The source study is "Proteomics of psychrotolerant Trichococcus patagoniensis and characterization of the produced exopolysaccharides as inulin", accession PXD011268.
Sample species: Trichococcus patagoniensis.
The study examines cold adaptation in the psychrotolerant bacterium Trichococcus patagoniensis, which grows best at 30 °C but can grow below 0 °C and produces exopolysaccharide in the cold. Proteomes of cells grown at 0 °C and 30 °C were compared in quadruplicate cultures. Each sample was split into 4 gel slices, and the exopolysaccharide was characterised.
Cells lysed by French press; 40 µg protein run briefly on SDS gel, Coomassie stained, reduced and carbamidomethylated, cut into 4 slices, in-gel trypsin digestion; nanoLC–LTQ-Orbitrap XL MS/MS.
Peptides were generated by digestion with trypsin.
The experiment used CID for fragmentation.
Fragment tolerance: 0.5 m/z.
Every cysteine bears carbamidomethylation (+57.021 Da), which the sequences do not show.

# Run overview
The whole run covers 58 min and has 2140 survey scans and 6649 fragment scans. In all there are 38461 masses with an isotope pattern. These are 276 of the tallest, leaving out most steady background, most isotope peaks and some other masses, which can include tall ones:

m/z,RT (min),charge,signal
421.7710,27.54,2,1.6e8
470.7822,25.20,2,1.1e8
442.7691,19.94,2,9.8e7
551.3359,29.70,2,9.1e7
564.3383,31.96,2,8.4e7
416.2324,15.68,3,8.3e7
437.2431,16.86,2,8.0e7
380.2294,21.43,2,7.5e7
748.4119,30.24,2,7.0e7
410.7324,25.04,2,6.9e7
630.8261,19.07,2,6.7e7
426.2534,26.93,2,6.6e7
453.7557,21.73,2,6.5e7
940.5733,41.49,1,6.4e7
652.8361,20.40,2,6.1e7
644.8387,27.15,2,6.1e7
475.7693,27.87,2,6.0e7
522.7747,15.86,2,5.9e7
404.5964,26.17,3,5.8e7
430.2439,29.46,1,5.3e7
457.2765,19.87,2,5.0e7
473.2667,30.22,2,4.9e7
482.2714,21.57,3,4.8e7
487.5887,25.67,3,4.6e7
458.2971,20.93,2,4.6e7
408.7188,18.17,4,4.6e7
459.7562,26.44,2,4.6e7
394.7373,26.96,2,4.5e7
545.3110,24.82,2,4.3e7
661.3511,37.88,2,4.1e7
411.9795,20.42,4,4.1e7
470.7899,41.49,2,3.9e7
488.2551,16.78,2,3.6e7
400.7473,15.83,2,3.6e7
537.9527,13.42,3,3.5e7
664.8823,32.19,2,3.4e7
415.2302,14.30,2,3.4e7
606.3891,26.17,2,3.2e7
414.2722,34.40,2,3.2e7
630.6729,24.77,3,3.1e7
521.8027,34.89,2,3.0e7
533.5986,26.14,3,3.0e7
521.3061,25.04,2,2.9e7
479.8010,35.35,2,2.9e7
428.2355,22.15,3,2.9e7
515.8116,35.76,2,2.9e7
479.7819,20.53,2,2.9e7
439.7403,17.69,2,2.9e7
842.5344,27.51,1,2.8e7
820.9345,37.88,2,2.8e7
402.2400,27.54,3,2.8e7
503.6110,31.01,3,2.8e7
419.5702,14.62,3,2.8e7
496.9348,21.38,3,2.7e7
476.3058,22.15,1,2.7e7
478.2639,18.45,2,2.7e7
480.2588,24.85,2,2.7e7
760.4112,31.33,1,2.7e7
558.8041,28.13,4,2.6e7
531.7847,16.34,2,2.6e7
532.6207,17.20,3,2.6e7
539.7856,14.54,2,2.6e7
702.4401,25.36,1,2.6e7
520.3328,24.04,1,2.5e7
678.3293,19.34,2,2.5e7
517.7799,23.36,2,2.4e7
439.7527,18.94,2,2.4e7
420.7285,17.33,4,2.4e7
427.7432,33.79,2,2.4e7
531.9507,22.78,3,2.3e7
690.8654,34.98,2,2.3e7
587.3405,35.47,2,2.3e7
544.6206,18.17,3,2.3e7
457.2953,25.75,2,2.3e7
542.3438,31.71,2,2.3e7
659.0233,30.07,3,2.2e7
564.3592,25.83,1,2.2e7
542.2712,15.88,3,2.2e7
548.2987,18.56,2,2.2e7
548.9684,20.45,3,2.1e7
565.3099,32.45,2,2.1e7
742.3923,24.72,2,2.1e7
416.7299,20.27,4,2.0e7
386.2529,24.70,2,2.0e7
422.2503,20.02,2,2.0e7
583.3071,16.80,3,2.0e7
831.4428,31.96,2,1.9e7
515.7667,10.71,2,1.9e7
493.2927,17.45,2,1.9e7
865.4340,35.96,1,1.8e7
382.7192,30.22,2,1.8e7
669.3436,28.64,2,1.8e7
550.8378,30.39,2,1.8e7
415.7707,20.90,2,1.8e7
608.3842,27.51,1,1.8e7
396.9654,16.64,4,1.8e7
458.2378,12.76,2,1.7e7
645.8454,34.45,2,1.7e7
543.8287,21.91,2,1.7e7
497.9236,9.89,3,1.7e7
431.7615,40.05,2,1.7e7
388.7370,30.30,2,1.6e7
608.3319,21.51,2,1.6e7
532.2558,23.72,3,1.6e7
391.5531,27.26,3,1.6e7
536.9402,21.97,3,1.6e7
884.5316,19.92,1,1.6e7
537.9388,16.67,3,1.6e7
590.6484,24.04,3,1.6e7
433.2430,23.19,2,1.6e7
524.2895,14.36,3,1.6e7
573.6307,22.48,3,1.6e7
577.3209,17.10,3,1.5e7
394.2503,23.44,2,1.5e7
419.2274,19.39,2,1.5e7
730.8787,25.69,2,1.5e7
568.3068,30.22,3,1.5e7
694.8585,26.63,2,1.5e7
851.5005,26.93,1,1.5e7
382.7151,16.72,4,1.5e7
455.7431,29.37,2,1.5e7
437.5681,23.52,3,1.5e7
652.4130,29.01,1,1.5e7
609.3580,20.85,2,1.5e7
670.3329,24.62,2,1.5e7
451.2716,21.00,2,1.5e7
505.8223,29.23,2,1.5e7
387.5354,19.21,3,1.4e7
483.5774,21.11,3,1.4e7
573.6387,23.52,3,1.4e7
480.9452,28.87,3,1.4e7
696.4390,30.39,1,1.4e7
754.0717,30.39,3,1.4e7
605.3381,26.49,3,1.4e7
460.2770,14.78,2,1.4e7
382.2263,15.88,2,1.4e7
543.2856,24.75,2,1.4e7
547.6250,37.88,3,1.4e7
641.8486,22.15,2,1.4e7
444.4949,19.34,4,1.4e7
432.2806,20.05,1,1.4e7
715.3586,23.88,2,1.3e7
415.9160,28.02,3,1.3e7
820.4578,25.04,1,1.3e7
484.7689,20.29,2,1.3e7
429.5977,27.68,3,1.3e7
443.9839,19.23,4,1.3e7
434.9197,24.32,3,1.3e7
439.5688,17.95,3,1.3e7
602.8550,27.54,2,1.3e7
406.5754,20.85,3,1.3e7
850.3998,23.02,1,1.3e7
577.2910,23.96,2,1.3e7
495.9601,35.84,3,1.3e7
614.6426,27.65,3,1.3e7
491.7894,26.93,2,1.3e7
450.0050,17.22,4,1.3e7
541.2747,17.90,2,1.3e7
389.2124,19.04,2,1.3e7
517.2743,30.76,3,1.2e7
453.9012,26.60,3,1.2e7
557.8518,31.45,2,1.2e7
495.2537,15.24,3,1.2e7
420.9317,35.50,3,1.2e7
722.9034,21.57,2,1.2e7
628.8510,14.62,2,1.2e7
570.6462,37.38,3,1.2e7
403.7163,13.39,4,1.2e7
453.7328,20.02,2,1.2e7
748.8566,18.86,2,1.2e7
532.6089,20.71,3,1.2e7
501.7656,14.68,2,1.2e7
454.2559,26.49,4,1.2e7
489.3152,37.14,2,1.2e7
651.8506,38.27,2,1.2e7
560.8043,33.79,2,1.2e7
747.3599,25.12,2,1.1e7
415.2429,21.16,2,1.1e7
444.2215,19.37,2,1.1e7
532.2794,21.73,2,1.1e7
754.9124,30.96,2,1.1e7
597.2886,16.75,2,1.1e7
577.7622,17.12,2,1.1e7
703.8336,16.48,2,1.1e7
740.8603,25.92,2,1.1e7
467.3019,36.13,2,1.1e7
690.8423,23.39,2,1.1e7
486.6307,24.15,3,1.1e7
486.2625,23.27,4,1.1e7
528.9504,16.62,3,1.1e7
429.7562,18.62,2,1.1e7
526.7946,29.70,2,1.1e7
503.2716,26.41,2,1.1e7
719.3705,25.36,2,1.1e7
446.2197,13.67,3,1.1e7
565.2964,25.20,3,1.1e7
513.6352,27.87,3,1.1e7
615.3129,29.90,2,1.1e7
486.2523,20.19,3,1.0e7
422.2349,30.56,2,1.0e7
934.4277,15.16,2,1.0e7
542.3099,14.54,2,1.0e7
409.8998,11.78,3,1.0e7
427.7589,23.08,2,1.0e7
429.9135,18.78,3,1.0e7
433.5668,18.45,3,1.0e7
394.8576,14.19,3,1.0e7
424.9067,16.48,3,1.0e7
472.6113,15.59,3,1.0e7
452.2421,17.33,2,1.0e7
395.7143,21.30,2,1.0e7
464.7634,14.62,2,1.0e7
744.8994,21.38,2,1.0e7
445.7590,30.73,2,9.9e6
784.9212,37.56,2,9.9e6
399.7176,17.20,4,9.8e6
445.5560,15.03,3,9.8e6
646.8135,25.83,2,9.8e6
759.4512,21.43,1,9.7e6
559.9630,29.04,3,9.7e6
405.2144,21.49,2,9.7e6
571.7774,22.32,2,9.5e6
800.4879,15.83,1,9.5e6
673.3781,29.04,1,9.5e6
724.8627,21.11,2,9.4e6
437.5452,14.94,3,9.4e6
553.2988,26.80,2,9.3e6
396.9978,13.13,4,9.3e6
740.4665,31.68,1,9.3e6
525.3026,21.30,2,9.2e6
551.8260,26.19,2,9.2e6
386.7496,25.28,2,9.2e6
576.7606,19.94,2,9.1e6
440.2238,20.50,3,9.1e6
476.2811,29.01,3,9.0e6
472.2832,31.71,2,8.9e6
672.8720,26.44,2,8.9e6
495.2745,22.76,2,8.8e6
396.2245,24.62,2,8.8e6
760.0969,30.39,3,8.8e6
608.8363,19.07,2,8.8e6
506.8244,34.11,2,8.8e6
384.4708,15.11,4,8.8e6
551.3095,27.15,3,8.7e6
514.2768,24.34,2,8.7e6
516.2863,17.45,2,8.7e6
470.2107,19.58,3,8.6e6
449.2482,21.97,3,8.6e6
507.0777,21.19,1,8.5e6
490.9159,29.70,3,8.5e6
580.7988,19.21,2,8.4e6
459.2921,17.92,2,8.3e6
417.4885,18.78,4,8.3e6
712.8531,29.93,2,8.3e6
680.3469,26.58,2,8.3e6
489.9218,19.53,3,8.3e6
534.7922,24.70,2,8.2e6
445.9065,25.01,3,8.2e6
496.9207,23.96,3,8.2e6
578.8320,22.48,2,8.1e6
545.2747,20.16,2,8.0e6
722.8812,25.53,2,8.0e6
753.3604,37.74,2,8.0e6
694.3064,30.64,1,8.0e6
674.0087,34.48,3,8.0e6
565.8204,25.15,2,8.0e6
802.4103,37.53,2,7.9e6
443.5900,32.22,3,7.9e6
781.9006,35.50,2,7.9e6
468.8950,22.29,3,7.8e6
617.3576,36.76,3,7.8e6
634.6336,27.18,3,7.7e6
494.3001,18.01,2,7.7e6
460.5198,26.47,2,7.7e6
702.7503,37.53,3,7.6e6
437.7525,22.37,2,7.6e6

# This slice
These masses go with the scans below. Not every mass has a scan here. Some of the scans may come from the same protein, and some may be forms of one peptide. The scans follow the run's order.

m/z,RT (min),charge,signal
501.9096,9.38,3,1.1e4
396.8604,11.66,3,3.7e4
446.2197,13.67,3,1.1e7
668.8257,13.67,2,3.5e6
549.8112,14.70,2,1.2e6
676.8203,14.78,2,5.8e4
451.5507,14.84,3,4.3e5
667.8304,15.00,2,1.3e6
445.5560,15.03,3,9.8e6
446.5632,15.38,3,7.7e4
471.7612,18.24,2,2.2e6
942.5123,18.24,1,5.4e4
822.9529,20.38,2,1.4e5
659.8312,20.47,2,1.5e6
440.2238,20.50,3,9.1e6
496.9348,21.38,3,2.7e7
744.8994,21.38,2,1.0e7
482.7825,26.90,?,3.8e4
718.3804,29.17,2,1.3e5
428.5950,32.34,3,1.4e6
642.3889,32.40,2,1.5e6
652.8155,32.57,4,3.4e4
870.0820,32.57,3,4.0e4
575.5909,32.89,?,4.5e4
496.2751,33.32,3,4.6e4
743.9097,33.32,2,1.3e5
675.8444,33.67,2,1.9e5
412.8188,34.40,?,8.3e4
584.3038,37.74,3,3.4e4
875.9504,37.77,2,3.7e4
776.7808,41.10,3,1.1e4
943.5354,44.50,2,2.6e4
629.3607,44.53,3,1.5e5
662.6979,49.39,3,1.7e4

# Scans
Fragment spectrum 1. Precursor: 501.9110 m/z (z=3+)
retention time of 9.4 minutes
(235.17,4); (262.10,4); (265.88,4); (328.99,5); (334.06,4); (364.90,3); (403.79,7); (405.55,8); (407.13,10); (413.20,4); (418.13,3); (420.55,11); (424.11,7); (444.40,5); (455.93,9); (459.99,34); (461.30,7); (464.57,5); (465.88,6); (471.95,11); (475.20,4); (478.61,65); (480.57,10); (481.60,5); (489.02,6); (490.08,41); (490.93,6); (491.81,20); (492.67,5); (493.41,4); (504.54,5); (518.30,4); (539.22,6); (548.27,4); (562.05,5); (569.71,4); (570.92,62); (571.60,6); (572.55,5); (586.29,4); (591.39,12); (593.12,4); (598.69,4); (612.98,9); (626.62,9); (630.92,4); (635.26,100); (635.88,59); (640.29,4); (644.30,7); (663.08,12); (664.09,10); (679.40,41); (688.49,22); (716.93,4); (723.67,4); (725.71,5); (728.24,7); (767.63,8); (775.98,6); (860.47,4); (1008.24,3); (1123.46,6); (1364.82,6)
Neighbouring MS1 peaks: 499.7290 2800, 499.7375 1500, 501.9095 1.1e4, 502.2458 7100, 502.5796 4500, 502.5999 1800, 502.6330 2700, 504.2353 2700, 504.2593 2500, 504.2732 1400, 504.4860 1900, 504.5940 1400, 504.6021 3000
First choice: AYEHRALDQSADK
Confidence in the match: 0.99
From: Small ribosomal subunit protein uS10 (rpsJ, A0A2T5IPA1)
Fragment assignments:
262.10 y2
548.27 y5
663.08 y6
570.92 y10++
635.26 y11++
716.93 y12++
235.17 b2
728.24 b6
478.61 b8++
586.29 b10++
679.40 b12++
640.29 b5-NH3
612.98 b11-H2O++
626.62 y11-H2O++ or y11-NH3++

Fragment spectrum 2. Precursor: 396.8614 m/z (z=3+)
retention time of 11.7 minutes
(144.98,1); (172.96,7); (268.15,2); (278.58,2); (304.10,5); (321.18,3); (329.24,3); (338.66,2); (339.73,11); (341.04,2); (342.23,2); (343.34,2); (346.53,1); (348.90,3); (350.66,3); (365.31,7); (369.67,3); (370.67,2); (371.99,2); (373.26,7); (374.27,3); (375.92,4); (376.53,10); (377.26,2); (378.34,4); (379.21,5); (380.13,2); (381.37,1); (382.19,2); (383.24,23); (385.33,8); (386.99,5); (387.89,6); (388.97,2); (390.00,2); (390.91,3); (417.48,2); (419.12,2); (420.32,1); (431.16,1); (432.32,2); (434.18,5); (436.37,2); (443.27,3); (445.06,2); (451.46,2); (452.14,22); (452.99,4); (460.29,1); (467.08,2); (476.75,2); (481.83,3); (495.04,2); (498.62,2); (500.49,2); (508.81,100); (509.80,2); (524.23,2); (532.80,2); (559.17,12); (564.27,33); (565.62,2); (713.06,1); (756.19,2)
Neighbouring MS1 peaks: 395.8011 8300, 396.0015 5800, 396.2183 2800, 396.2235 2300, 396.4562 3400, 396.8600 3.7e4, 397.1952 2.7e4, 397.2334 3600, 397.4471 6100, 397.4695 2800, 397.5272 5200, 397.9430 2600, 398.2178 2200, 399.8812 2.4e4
First choice: ATIM[Oxidation]VTHDER
Confidence in the match: 0.99
From: Putative hemin import ATP-binding protein HrtA (C8U37_1077, A0A2T5ILH9)
Fragment assignments:
304.10 y2
419.12 y3
329.24 y5++
452.14 y7++
508.81 y8++
339.73 y8+++
559.17 y9++
172.96 b2
376.53 b7-H2O++

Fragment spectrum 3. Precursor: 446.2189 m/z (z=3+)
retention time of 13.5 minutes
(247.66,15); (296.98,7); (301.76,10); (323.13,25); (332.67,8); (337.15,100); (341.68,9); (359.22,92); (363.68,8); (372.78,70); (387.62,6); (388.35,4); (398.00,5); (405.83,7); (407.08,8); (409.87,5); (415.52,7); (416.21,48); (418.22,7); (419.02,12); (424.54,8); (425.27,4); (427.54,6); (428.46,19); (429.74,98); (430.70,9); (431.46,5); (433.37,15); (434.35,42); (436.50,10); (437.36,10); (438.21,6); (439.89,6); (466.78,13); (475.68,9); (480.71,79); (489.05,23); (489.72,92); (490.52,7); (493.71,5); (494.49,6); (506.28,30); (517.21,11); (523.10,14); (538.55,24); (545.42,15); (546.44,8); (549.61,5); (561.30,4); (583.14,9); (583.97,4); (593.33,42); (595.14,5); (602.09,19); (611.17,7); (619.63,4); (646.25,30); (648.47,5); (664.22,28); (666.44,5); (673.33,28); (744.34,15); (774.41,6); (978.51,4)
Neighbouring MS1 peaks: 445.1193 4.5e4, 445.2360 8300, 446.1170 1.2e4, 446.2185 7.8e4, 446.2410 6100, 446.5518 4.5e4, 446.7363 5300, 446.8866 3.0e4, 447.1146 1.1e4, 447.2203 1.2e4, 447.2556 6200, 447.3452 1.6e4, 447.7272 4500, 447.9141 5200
First choice: RPGSM[Oxidation]GAASFPSR
Confidence in the match: 0.99
From: Large ribosomal subunit protein uL3 (rplC, A0A2T5IPA3)
Fragment assignments:
359.22 y3
506.28 y4
593.33 y5
664.22 y6
332.67 y6++
301.76 b6++
673.33 b7
337.15 b7++
744.34 b8
372.78 b8++
416.21 b9++
978.51 b10
489.72 b10++
538.55 b11++
774.41 y8-H2O
363.68 b8-H2O++
480.71 b10-H2O++

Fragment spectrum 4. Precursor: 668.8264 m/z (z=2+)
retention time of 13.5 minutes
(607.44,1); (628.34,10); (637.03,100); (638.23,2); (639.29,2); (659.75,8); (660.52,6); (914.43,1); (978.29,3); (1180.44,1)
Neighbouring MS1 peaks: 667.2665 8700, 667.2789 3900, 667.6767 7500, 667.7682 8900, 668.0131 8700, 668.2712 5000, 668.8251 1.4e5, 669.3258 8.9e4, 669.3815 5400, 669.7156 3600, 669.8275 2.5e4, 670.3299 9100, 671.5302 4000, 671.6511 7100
First choice: RPGSM[Oxidation]GAASFPSR
Confidence in the match: 0.60
From: Large ribosomal subunit protein uL3 (rplC, A0A2T5IPA3), if the peptide is right
Fragment assignments:
978.29 b10
659.75 precursor-H2O++

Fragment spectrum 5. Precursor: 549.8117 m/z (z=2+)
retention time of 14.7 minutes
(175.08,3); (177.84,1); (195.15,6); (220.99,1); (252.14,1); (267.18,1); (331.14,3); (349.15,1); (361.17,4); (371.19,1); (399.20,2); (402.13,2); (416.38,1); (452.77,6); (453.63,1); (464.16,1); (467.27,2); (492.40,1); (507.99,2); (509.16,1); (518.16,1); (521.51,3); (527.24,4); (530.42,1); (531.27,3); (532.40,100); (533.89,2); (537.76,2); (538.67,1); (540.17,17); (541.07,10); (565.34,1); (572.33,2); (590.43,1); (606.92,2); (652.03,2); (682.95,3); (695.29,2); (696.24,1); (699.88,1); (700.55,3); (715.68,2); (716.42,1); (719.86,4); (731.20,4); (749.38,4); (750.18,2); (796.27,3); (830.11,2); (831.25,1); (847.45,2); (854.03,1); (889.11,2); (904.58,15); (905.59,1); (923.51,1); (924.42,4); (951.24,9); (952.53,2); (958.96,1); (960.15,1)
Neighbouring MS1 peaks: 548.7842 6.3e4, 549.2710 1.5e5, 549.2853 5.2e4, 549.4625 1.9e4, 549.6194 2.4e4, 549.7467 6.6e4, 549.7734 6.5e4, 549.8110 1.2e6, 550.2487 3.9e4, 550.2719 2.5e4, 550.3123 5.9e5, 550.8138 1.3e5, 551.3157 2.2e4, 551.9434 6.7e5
First choice: GHGFQGVIKR
Confidence in the match: 0.99
From: Large ribosomal subunit protein uL3 (rplC, A0A2T5IPA3)
Fragment assignments:
175.08 y1
572.33 y5
700.55 y6
847.45 y7
904.58 y8
452.77 y8++
521.51 y9++
195.15 b2
527.24 b5
796.27 b8
924.42 b9
905.59 y8 isotope

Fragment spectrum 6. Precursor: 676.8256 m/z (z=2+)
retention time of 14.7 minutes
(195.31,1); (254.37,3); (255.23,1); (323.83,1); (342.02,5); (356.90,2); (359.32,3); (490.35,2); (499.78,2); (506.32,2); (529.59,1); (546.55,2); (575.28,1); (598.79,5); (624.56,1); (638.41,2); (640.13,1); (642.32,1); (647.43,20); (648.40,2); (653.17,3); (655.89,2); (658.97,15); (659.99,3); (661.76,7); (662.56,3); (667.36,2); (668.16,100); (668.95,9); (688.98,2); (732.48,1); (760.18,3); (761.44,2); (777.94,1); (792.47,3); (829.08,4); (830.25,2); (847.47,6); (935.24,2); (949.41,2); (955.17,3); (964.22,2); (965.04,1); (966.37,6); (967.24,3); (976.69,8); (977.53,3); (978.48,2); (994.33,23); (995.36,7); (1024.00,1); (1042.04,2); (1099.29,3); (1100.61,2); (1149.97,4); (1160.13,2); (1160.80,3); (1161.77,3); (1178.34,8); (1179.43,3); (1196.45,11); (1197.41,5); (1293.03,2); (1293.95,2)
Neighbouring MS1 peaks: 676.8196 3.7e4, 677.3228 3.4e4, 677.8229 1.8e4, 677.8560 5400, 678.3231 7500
First choice: RPGSM[Dioxidation]GAASFPSR
Confidence in the match: 0.90
From: Large ribosomal subunit protein uL3 (rplC, A0A2T5IPA3)
Fragment assignments:
792.47 y8
955.17 y9
1099.29 y11
1196.45 y12
598.79 y12++
760.18 b8
847.47 b9
994.33 b10
1178.34 b12
342.02 y3-NH3
966.37 a10
668.16 precursor-H2O++
995.36 b10 isotope
1197.41 y12 isotope

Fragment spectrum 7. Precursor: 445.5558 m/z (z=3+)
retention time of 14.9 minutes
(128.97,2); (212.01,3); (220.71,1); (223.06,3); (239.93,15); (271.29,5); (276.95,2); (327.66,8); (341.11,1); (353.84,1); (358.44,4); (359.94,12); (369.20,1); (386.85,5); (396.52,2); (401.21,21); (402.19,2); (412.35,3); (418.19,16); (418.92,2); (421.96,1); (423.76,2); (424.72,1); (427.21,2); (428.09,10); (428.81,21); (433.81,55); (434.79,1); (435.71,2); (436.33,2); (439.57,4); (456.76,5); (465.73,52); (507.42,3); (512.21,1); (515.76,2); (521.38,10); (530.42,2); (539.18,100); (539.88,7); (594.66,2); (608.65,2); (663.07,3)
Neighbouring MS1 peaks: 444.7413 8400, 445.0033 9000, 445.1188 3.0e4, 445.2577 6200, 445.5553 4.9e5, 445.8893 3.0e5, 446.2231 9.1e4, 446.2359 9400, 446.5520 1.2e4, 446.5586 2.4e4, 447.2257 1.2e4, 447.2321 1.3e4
First choice: EQFEM[Oxidation]LTHKR
Confidence in the match: 0.99
From: Small ribosomal subunit protein uS10 (rpsJ, A0A2T5IPA1)
Fragment assignments:
271.29 y4++
327.66 y5++
401.21 y6++
465.73 y7++
539.18 y8++
359.94 y8+++
456.76 y7-H2O++
530.42 y8-H2O++
239.93 b2-H2O

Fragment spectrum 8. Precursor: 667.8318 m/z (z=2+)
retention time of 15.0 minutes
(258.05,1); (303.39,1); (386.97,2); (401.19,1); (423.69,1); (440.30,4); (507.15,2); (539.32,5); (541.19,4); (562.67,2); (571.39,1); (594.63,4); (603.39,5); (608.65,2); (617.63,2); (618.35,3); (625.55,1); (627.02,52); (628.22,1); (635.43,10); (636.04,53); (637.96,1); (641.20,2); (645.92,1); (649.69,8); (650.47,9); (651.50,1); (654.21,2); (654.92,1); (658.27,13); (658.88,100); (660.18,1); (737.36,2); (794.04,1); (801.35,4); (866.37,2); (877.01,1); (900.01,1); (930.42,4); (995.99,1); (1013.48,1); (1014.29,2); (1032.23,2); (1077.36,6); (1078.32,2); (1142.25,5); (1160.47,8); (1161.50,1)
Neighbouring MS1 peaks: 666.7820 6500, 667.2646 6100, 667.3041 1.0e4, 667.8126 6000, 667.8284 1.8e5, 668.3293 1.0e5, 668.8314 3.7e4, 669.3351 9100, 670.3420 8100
First choice: EQFEM[Oxidation]LTHKR
Confidence in the match: 0.99
From: Small ribosomal subunit protein uS10 (rpsJ, A0A2T5IPA1)
Fragment assignments:
440.30 y3
541.19 y4
801.35 y6
930.42 y7
1077.36 y8
539.32 y8++
603.39 y9++
1160.47 b9
1142.25 b9-H2O
658.88 precursor-H2O++
1078.32 y8 isotope
1161.50 b9 isotope

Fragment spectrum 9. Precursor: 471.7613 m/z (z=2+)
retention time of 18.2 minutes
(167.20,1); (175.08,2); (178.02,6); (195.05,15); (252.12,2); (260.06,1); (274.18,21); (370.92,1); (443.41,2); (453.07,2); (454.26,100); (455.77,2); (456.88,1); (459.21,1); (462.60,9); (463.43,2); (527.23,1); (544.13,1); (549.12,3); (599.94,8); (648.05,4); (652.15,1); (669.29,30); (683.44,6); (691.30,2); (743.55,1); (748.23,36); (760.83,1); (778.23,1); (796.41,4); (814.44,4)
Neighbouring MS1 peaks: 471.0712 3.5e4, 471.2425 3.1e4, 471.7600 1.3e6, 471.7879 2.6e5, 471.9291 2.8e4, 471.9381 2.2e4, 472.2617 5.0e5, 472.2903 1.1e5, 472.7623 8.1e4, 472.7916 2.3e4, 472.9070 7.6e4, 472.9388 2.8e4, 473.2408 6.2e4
Compared with scan 5, this peptide measures about 156.10 Da lighter. Recurring here: scan 5's b2 and b8. Moved by the same mass: that scan's y7 to 691.30 (y6 here), y8 to 748.23 (y7 here).
First choice: GHGFQGVIK
Confidence in the match: 0.99
From: Large ribosomal subunit protein uL3 (rplC, A0A2T5IPA3)
Fragment assignments:
691.30 y6
748.23 y7
195.05 b2
683.44 b7
796.41 b8
178.02 b2-NH3
462.60 precursor-H2O++

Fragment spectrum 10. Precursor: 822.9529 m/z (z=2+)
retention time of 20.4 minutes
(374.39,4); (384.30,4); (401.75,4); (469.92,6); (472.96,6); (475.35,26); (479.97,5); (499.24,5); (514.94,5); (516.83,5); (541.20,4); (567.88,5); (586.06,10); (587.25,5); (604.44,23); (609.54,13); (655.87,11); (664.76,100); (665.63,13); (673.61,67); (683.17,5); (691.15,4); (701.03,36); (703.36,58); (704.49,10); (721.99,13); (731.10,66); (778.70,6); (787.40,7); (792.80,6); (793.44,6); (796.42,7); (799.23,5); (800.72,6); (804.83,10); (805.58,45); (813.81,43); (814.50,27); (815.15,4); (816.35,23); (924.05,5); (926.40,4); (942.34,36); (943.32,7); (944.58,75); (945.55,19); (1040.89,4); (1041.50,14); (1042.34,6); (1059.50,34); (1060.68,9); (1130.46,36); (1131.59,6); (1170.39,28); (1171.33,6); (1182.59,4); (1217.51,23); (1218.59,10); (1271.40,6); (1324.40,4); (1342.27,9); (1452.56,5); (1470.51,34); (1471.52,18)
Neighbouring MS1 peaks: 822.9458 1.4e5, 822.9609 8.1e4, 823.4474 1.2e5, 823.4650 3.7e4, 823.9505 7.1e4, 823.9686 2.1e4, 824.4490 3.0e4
First choice: ALDQSADKIVETAKR
Confidence in the match: 0.99
From: Small ribosomal subunit protein uS10 (rpsJ, A0A2T5IPA1)
Fragment assignments:
475.35 y4
604.44 y5
703.36 y6
816.35 y7
944.58 y8
472.96 y8++
1059.50 y9
1130.46 y10
1217.51 y11
609.54 y11++
673.61 y12++
731.10 y13++
787.40 y14++
514.94 b5
586.06 b6
701.03 b7
942.34 b9
1041.50 b10
1170.39 b11
1271.40 b12
1470.51 b14
799.23 y7-NH3
926.40 y8-H2O
721.99 y13-H2O++
683.17 b7-H2O
1324.40 b13-H2O
1452.56 b14-H2O
813.81 precursor-H2O++
704.49 y6 isotope
943.32 b9 isotope
945.55 y8 isotope
1042.34 b10 isotope
1060.68 y9 isotope
1131.59 y10 isotope
1171.33 b11 isotope
1218.59 y11 isotope
1471.52 b14 isotope

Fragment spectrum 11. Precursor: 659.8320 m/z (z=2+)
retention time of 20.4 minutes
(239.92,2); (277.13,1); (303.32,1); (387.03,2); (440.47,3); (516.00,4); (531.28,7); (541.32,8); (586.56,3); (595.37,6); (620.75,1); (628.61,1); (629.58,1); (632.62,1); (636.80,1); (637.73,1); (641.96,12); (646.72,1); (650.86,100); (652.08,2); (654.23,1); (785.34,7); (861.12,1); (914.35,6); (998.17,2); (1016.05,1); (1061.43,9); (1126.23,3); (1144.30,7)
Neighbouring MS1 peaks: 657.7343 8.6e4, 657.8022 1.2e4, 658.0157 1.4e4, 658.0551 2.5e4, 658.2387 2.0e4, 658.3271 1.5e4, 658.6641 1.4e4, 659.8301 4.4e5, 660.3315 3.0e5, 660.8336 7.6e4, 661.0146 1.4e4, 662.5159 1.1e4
Relative to scan 8, this peptide measures about 16.00 Da lighter. The peaks in common include scan 8's y4. Shifted by that mass, divided by the ion's charge: scan 8's b9 to 1144.30, y6 to 785.34, y7 to 914.35, y8 to 1061.43, y8++ to 531.28.
First choice: EQFEMLTHKR
Confidence in the match: 0.99
From: Small ribosomal subunit protein uS10 (rpsJ, A0A2T5IPA1)
Fragment assignments:
541.32 y4
785.34 y6
914.35 y7
1061.43 y8
531.28 y8++
595.37 y9++
1144.30 b9
516.00 b4-H2O
998.17 b8-H2O
1126.23 b9-H2O
650.86 precursor-H2O++

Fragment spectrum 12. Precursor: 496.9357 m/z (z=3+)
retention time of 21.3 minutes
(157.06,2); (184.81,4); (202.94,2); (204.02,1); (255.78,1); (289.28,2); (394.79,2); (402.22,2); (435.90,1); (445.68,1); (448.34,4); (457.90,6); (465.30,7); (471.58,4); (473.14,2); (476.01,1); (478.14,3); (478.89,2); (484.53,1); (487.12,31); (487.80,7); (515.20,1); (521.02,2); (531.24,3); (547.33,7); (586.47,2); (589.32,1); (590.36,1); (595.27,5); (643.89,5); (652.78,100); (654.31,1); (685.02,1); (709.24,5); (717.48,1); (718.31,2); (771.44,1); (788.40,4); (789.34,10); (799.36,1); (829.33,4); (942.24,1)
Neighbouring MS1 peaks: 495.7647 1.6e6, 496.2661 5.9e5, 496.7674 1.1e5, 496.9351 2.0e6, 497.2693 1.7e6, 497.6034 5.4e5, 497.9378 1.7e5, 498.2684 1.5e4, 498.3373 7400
Compared with scan 10, the neutral mass is about 156.11 Da lighter. Shifted by that mass, divided by the ion's charge: that scan's y5 to 448.34 (y4 here), y6 to 547.33 (y5 here), y8 to 788.40 (y7 here), y11++ to 531.24 (y10++ here), y12++ to 595.27 (y11++ here).
First choice: ALDQSADKIVETAK
Confidence in the match: 0.99
From: Small ribosomal subunit protein uS10 (rpsJ, A0A2T5IPA1)
Fragment assignments:
448.34 y4
547.33 y5
788.40 y7
487.80 y9++
531.24 y10++
595.27 y11++
652.78 y12++
709.24 y13++
829.33 b8
471.58 b9++
478.89 y9-H2O++
643.89 y12-H2O++

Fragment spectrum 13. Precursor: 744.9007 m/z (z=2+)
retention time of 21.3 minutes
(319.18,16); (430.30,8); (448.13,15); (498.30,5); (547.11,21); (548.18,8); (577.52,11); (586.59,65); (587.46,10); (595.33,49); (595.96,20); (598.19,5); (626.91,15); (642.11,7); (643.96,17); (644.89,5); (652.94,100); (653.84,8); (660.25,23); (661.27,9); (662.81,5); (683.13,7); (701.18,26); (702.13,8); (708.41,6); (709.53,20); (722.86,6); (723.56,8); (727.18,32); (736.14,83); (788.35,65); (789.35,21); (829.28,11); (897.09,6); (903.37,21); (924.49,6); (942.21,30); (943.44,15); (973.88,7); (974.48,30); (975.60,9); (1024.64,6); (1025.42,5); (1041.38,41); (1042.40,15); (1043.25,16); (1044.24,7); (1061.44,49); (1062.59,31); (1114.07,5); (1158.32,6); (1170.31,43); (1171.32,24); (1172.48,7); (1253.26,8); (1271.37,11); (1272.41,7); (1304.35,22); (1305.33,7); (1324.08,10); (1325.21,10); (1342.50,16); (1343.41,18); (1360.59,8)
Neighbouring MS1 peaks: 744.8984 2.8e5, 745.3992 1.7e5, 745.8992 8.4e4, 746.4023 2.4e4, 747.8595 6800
Same neutral mass as scan 12, at another charge and at about the same time. Recurring here: scan 12's b8, y4, y5, y7, y11++, y12++ and y13++.
First choice: ALDQSADKIVETAK
Confidence in the match: 0.99
From: Small ribosomal subunit protein uS10 (rpsJ, A0A2T5IPA1)
Fragment assignments:
319.18 y3
448.13 y4
547.11 y5
660.25 y6
788.35 y7
903.37 y8
974.48 y9
1061.44 y10
595.33 y11++
1304.35 y12
652.94 y12++
709.53 y13++
701.18 b7
829.28 b8
942.21 b9
1041.38 b10
1170.31 b11
1271.37 b12
1342.50 b13
642.11 y6-H2O
498.30 b5-NH3
683.13 b7-H2O
924.49 b9-H2O
736.14 precursor-H2O++
548.18 y5 isotope
661.27 y6 isotope
702.13 b7 isotope
789.35 y7 isotope
975.60 y9 isotope
1042.40 b10 isotope
1062.59 y10 isotope
1171.32 b11 isotope
1272.41 b12 isotope
1305.33 y12 isotope

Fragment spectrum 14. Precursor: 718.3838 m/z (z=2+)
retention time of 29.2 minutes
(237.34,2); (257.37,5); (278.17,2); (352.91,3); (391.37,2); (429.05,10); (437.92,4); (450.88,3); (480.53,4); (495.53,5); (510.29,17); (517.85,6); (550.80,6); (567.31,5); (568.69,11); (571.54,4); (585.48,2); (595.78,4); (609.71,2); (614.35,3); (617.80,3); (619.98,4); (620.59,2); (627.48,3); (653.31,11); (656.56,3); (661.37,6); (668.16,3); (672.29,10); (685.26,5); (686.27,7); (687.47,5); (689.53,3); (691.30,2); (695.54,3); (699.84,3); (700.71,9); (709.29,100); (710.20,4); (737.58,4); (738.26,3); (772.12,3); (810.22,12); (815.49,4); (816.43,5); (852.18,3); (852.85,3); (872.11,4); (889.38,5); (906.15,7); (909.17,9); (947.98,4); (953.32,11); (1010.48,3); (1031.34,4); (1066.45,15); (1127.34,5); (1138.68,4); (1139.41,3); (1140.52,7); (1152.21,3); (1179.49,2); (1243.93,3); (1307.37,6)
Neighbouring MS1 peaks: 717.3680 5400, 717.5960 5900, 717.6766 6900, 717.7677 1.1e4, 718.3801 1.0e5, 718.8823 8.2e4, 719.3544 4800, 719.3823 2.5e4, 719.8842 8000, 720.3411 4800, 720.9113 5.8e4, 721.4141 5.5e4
First choice: QQILTNEVTFSR
Confidence in the match: 0.99
From: Penicillin-binding protein (C8U37_109114, A0A2T5IKJ1)
Fragment assignments:
510.29 y4
738.26 y6
953.32 y8
1066.45 y9
1179.49 y10
567.31 b5-NH3
810.22 b7-NH3
1010.48 b9-NH3
709.29 precursor-H2O++

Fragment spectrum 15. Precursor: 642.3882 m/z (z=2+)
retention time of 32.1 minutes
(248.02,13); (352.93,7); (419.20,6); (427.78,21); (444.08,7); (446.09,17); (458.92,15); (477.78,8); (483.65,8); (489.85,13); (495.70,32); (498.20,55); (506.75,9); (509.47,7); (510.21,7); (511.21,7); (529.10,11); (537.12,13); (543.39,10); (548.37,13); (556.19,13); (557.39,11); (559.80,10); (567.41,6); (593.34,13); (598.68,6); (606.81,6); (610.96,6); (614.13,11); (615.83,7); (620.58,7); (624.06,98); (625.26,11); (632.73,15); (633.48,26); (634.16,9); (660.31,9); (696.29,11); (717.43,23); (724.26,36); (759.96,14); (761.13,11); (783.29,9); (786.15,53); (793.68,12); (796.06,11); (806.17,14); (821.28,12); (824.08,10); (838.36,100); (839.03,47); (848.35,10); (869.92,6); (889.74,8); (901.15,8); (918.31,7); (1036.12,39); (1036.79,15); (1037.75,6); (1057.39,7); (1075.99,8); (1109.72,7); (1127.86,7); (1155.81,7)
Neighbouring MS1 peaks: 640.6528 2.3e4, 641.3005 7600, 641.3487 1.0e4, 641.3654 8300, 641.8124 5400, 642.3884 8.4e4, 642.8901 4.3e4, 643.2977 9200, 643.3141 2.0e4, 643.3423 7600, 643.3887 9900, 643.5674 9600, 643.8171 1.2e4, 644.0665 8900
First choice: RLIDIINPTTK
Confidence in the match: 0.99
From: Small ribosomal subunit protein uS10 (rpsJ, A0A2T5IPA1)
Fragment assignments:
248.02 y2
446.09 y4
786.15 y7
901.15 y8
498.20 b4
724.26 b6
838.36 b7
593.34 b5-H2O
821.28 b7-NH3
918.31 b8-NH3
633.48 precursor-H2O++

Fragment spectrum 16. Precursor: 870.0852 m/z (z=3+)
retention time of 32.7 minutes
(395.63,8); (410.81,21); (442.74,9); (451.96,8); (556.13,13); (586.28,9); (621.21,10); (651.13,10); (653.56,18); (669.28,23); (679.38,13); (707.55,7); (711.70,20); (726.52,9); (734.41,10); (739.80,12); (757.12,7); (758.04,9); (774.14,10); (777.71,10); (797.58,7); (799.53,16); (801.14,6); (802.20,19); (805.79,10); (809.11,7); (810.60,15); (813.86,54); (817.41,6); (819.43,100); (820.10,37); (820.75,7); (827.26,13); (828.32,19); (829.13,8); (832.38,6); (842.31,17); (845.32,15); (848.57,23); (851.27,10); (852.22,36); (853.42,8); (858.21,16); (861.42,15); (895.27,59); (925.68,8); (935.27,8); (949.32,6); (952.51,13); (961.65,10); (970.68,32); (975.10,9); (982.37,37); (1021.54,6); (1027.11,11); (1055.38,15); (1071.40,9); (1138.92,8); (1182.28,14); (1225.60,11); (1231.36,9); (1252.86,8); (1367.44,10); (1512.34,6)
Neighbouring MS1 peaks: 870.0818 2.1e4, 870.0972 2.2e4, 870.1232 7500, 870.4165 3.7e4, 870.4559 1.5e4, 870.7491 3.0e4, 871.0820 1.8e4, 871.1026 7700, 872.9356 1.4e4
First choice: NAQELIAEEEEEKIYPEEM[Oxidation]AVK
Confidence in the match: 0.90
From: Divergent PAP2 family protein (C8U37_112115, A0A2T5IJ36)
Fragment assignments:
819.43 y7
982.37 y8
805.79 y13++
970.68 y16++
1027.11 y17++
832.38 y21+++
556.13 b5
669.28 b6
757.12 b13++
813.86 b14++
895.27 b15++
1182.28 b20++
1231.36 b21++
861.42 y14-H2O++
1138.92 y19-H2O++
851.27 b8-H2O
852.22 b8-NH3

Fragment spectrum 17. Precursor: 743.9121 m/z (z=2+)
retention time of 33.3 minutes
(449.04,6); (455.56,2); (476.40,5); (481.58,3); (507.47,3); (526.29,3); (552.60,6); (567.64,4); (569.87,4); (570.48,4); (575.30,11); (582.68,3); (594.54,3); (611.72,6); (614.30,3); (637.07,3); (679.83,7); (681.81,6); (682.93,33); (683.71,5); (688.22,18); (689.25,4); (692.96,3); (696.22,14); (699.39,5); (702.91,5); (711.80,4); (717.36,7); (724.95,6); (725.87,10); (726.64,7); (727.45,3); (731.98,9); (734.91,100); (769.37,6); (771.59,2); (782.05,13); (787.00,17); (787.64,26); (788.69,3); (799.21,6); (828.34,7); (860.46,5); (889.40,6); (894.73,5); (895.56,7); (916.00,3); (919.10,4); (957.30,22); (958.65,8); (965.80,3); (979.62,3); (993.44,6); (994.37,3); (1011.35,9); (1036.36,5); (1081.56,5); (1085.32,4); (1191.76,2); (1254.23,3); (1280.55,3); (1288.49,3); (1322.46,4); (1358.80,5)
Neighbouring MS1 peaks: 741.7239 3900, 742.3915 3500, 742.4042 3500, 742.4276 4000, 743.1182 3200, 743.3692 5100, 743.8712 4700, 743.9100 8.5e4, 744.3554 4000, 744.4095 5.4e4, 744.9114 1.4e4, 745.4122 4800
First choice: QSGEQGIVLVDTIK
Confidence in the match: 0.99
From: Divergent PAP2 family protein (C8U37_112115, A0A2T5IJ36)
Fragment assignments:
575.30 y5
688.22 y6
957.30 y9
799.21 b8
1011.35 b10
769.37 y7-H2O
782.05 b8-NH3
993.44 b10-H2O
1322.46 b13-H2O
734.91 precursor-H2O++
689.25 y6 isotope

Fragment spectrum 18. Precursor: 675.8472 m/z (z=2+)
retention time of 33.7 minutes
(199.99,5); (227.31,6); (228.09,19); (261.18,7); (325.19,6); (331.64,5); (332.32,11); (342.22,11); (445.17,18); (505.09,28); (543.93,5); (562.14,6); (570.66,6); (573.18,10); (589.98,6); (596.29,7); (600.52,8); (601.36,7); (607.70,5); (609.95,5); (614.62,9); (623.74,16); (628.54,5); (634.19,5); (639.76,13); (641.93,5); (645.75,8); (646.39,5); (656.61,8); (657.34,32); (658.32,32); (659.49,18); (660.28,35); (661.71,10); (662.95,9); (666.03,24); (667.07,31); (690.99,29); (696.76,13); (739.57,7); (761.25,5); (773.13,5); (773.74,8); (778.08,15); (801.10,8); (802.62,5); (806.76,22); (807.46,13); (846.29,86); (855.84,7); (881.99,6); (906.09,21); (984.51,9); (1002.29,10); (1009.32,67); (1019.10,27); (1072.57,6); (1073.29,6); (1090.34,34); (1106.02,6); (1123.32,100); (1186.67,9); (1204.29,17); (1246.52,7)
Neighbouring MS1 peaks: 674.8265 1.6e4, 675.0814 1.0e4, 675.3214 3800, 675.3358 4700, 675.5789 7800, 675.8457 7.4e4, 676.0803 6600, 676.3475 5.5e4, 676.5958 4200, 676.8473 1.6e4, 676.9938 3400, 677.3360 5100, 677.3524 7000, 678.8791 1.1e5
First choice: NLNYWSQIANK
Confidence in the match: 0.99
From: Penicillin-binding protein (C8U37_109114, A0A2T5IKJ1)
Fragment assignments:
261.18 y2
445.17 y4
573.18 y5
660.28 y6
846.29 y7
1009.32 y8
1123.32 y9
562.14 y9++
228.09 b2
342.22 b3
505.09 b4
690.99 b5
778.08 b6
906.09 b7
1019.10 b8
1090.34 b9
1204.29 b10
761.25 b6-NH3
1002.29 b8-NH3
1073.29 b9-NH3
199.99 a2
667.07 precursor-H2O++

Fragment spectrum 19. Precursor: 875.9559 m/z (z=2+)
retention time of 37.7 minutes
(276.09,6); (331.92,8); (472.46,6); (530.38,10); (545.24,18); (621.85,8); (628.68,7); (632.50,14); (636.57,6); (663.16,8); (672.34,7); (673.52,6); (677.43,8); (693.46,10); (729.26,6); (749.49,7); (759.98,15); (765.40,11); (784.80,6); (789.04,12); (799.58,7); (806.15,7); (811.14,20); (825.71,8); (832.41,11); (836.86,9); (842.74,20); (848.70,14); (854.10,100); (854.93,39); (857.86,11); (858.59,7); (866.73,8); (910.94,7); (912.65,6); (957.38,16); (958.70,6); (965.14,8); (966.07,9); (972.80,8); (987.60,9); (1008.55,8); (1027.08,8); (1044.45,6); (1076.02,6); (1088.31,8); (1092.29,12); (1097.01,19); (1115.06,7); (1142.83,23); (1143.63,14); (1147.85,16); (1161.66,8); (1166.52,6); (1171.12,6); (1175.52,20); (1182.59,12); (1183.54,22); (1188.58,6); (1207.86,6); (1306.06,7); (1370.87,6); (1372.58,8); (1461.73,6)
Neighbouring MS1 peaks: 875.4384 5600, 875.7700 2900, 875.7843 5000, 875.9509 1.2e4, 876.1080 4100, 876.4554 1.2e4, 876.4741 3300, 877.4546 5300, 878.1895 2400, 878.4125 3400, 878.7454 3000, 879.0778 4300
First choice: STFLTITGGLQSPSEGR
Confidence in the match: 0.90
From: Putative hemin import ATP-binding protein HrtA (C8U37_1077, A0A2T5ILH9)
Fragment assignments:
545.24 y5
632.50 y6
987.60 y10
832.41 y16++
663.16 b6
912.65 y9-H2O
1183.54 y12-H2O
1188.58 b12-H2O

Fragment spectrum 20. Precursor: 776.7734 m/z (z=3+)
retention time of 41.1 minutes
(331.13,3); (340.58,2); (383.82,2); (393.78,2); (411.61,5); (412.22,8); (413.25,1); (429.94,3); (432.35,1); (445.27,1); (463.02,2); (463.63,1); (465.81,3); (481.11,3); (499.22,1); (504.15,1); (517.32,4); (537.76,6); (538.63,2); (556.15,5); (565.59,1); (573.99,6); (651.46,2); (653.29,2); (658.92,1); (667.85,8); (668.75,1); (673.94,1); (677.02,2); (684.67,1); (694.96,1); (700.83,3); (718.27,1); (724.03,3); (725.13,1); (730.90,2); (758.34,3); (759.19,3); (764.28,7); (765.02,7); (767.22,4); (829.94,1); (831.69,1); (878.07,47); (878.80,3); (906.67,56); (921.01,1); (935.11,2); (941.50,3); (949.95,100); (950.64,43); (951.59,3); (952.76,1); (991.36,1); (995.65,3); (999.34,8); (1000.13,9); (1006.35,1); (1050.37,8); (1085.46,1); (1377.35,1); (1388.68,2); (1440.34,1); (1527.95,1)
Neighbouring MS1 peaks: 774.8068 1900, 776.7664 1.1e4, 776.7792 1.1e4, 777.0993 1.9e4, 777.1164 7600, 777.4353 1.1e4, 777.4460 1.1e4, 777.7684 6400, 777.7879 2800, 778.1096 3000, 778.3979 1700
First choice: TGATVSGPIPLPTERSLYTVIR
Confidence in the match: 0.99
From: Small ribosomal subunit protein uS10 (rpsJ, A0A2T5IPA1)
Fragment assignments:
764.28 y6
667.85 y11++
878.07 y15++
906.67 y16++
949.95 y17++
999.34 y18++
1050.37 y19++
331.13 b4
517.32 b6
412.22 b5-H2O
556.15 b7-H2O
413.25 b5-H2O isotope

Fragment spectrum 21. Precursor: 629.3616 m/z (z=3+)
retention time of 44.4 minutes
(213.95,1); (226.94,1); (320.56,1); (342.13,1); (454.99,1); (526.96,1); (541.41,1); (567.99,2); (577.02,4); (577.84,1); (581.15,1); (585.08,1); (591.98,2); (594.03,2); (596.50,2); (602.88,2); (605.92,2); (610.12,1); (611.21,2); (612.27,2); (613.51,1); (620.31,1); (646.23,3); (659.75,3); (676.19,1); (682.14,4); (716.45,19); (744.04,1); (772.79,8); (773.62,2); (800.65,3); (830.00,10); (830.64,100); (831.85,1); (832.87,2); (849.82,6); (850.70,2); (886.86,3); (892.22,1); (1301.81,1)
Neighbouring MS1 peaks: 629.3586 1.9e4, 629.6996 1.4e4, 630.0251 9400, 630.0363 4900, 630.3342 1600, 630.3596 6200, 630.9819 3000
First choice: LIDIINPTTKTVDALMK
Confidence in the match: 0.99
From: Small ribosomal subunit protein uS10 (rpsJ, A0A2T5IPA1)
Fragment assignments:
577.02 y5
659.75 y12++
716.45 y13++
772.79 y14++
830.64 y15++
886.86 y16++
567.99 b5
682.14 b6
646.23 b12-H2O++
577.84 y5 isotope

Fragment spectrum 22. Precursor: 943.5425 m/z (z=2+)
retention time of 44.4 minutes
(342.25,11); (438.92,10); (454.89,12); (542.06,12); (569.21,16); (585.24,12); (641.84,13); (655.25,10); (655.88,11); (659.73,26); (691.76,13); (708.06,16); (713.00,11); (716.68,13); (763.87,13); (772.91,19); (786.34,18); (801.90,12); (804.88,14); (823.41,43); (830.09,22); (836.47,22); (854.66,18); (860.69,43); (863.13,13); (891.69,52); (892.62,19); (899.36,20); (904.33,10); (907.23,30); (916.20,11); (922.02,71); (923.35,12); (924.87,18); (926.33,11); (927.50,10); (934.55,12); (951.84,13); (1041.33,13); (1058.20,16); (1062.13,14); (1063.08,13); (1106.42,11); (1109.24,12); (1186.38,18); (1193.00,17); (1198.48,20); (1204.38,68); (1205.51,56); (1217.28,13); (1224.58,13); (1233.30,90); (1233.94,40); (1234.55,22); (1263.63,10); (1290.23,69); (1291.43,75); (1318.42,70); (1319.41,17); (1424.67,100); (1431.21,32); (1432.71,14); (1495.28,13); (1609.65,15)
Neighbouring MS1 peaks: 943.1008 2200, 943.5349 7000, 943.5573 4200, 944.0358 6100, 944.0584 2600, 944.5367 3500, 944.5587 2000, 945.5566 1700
First choice: LIDIINPTTKTVDALMK
Confidence in the match: 0.99
From: Small ribosomal subunit protein uS10 (rpsJ, A0A2T5IPA1)
Fragment assignments:
1204.38 y11
1318.42 y12
659.73 y12++
772.91 y14++
454.89 b4
1424.67 b13
804.88 b15++
1186.38 y11-H2O
863.13 b8-NH3
1291.43 b12-H2O
934.55 precursor-H2O++
1205.51 y11 isotope
1319.41 y12 isotope

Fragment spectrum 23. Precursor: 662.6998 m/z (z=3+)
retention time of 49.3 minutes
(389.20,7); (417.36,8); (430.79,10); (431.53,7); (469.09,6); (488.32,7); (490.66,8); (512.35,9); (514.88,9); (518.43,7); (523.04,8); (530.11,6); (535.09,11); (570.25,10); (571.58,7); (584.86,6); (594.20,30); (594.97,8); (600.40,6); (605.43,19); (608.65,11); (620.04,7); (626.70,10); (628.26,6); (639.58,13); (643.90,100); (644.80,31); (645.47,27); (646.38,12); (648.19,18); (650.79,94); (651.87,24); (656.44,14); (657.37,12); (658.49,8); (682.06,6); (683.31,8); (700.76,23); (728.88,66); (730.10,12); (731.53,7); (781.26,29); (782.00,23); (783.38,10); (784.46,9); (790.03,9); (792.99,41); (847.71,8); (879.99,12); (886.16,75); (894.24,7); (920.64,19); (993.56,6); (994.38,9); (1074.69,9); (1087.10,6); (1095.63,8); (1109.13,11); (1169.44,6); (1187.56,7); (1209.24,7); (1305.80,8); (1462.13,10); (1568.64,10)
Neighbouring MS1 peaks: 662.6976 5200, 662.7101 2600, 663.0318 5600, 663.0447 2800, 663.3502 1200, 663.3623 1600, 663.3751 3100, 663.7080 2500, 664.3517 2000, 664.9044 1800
First choice: QSGEQGIVLVDTIKELTR
Confidence in the match: 0.99
From: Divergent PAP2 family protein (C8U37_112115, A0A2T5IJ36)
Fragment assignments:
389.20 y3
518.43 y4
430.79 y7++
488.32 y8++
1074.69 y9
1187.56 y10
594.20 y10++
643.90 y11++
700.76 y12++
728.88 y13++
792.99 y14++
886.16 y16++
620.04 y17+++
530.11 b5
628.26 y5-H2O
920.64 y17-H2O++
512.35 b5-H2O
570.25 b6-NH3
683.31 b7-NH3
781.26 b8-H2O
993.56 b10-H2O
605.43 b12-H2O++

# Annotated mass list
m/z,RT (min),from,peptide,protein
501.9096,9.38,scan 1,AYEHRALDQSADK,rpsJ
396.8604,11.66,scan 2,ATIM[Oxidation]VTHDER,Putative hemin import ATP-binding protein HrtA (A0A2T5ILH9)
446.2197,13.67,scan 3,RPGSM[Oxidation]GAASFPSR,rplC
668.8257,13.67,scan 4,RPGSM[Oxidation]GAASFPSR (uncertain),"rplC, if the peptide is right"
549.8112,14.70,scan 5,GHGFQGVIKR,rplC
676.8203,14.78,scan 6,RPGSM[Dioxidation]GAASFPSR,rplC
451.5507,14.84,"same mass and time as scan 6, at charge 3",RPGSM[Dioxidation]GAASFPSR,rplC
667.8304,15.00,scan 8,EQFEM[Oxidation]LTHKR,rpsJ
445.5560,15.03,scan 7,EQFEM[Oxidation]LTHKR,rpsJ
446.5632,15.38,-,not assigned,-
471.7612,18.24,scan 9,GHGFQGVIK,rplC
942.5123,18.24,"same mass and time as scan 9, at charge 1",GHGFQGVIK,rplC
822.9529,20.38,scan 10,ALDQSADKIVETAKR,rpsJ
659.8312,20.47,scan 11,EQFEMLTHKR,rpsJ
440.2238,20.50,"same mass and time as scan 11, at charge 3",EQFEMLTHKR,rpsJ
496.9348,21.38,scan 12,ALDQSADKIVETAK,rpsJ
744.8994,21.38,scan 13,ALDQSADKIVETAK,rpsJ
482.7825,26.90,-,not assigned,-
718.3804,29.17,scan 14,QQILTNEVTFSR,Penicillin-binding protein (A0A2T5IKJ1)
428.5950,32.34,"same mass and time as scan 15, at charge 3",RLIDIINPTTK,rpsJ
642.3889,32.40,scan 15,RLIDIINPTTK,rpsJ
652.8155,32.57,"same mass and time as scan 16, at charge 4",NAQELIAEEEEEKIYPEEM[Oxidation]AVK,Divergent PAP2 family protein (A0A2T5IJ36)
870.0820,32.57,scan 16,NAQELIAEEEEEKIYPEEM[Oxidation]AVK,Divergent PAP2 family protein (A0A2T5IJ36)
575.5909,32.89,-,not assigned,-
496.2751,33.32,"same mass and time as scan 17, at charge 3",QSGEQGIVLVDTIK,Divergent PAP2 family protein (A0A2T5IJ36)
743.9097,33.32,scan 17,QSGEQGIVLVDTIK,Divergent PAP2 family protein (A0A2T5IJ36)
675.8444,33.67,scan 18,NLNYWSQIANK,Penicillin-binding protein (A0A2T5IKJ1)
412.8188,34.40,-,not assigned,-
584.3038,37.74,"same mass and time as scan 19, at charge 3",STFLTITGGLQSPSEGR,Putative hemin import ATP-binding protein HrtA (A0A2T5ILH9)
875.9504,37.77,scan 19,STFLTITGGLQSPSEGR,Putative hemin import ATP-binding protein HrtA (A0A2T5ILH9)
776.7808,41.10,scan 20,TGATVSGPIPLPTERSLYTVIR,rpsJ
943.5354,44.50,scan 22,LIDIINPTTKTVDALMK,rpsJ
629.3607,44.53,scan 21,LIDIINPTTKTVDALMK,rpsJ
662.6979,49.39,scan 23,QSGEQGIVLVDTIKELTR,Divergent PAP2 family protein (A0A2T5IJ36)

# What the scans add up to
- Scans 1, 7, 8, 10, 11, 12, 13, 15, 20, 21 and 22: 7 peptides of Small ribosomal subunit protein uS10 (rpsJ, A0A2T5IPA1). These scans cover residues 12-53 and 63-89 of its 102 residues.
- Scans 2 and 19: 2 peptides of Putative hemin import ATP-binding protein HrtA (C8U37_1077, A0A2T5ILH9). These scans cover residues 47-63 and 194-203 of its 225 residues.
- Scans 3, 5, 6 and 9: 3 peptides of Large ribosomal subunit protein uL3 (rplC, A0A2T5IPA3). These scans cover residues 116-125 and 142-154 of its 212 residues. Scan 4 may belong here too.
- Scans 14 and 18: 2 peptides of Penicillin-binding protein (C8U37_109114, A0A2T5IKJ1). These scans cover residues 229-240 and 759-769 of its 913 residues.
- Scans 16, 17 and 23: 3 peptides of Divergent PAP2 family protein (C8U37_112115, A0A2T5IJ36). These scans cover residues 92-109 and 117-138 of its 169 residues.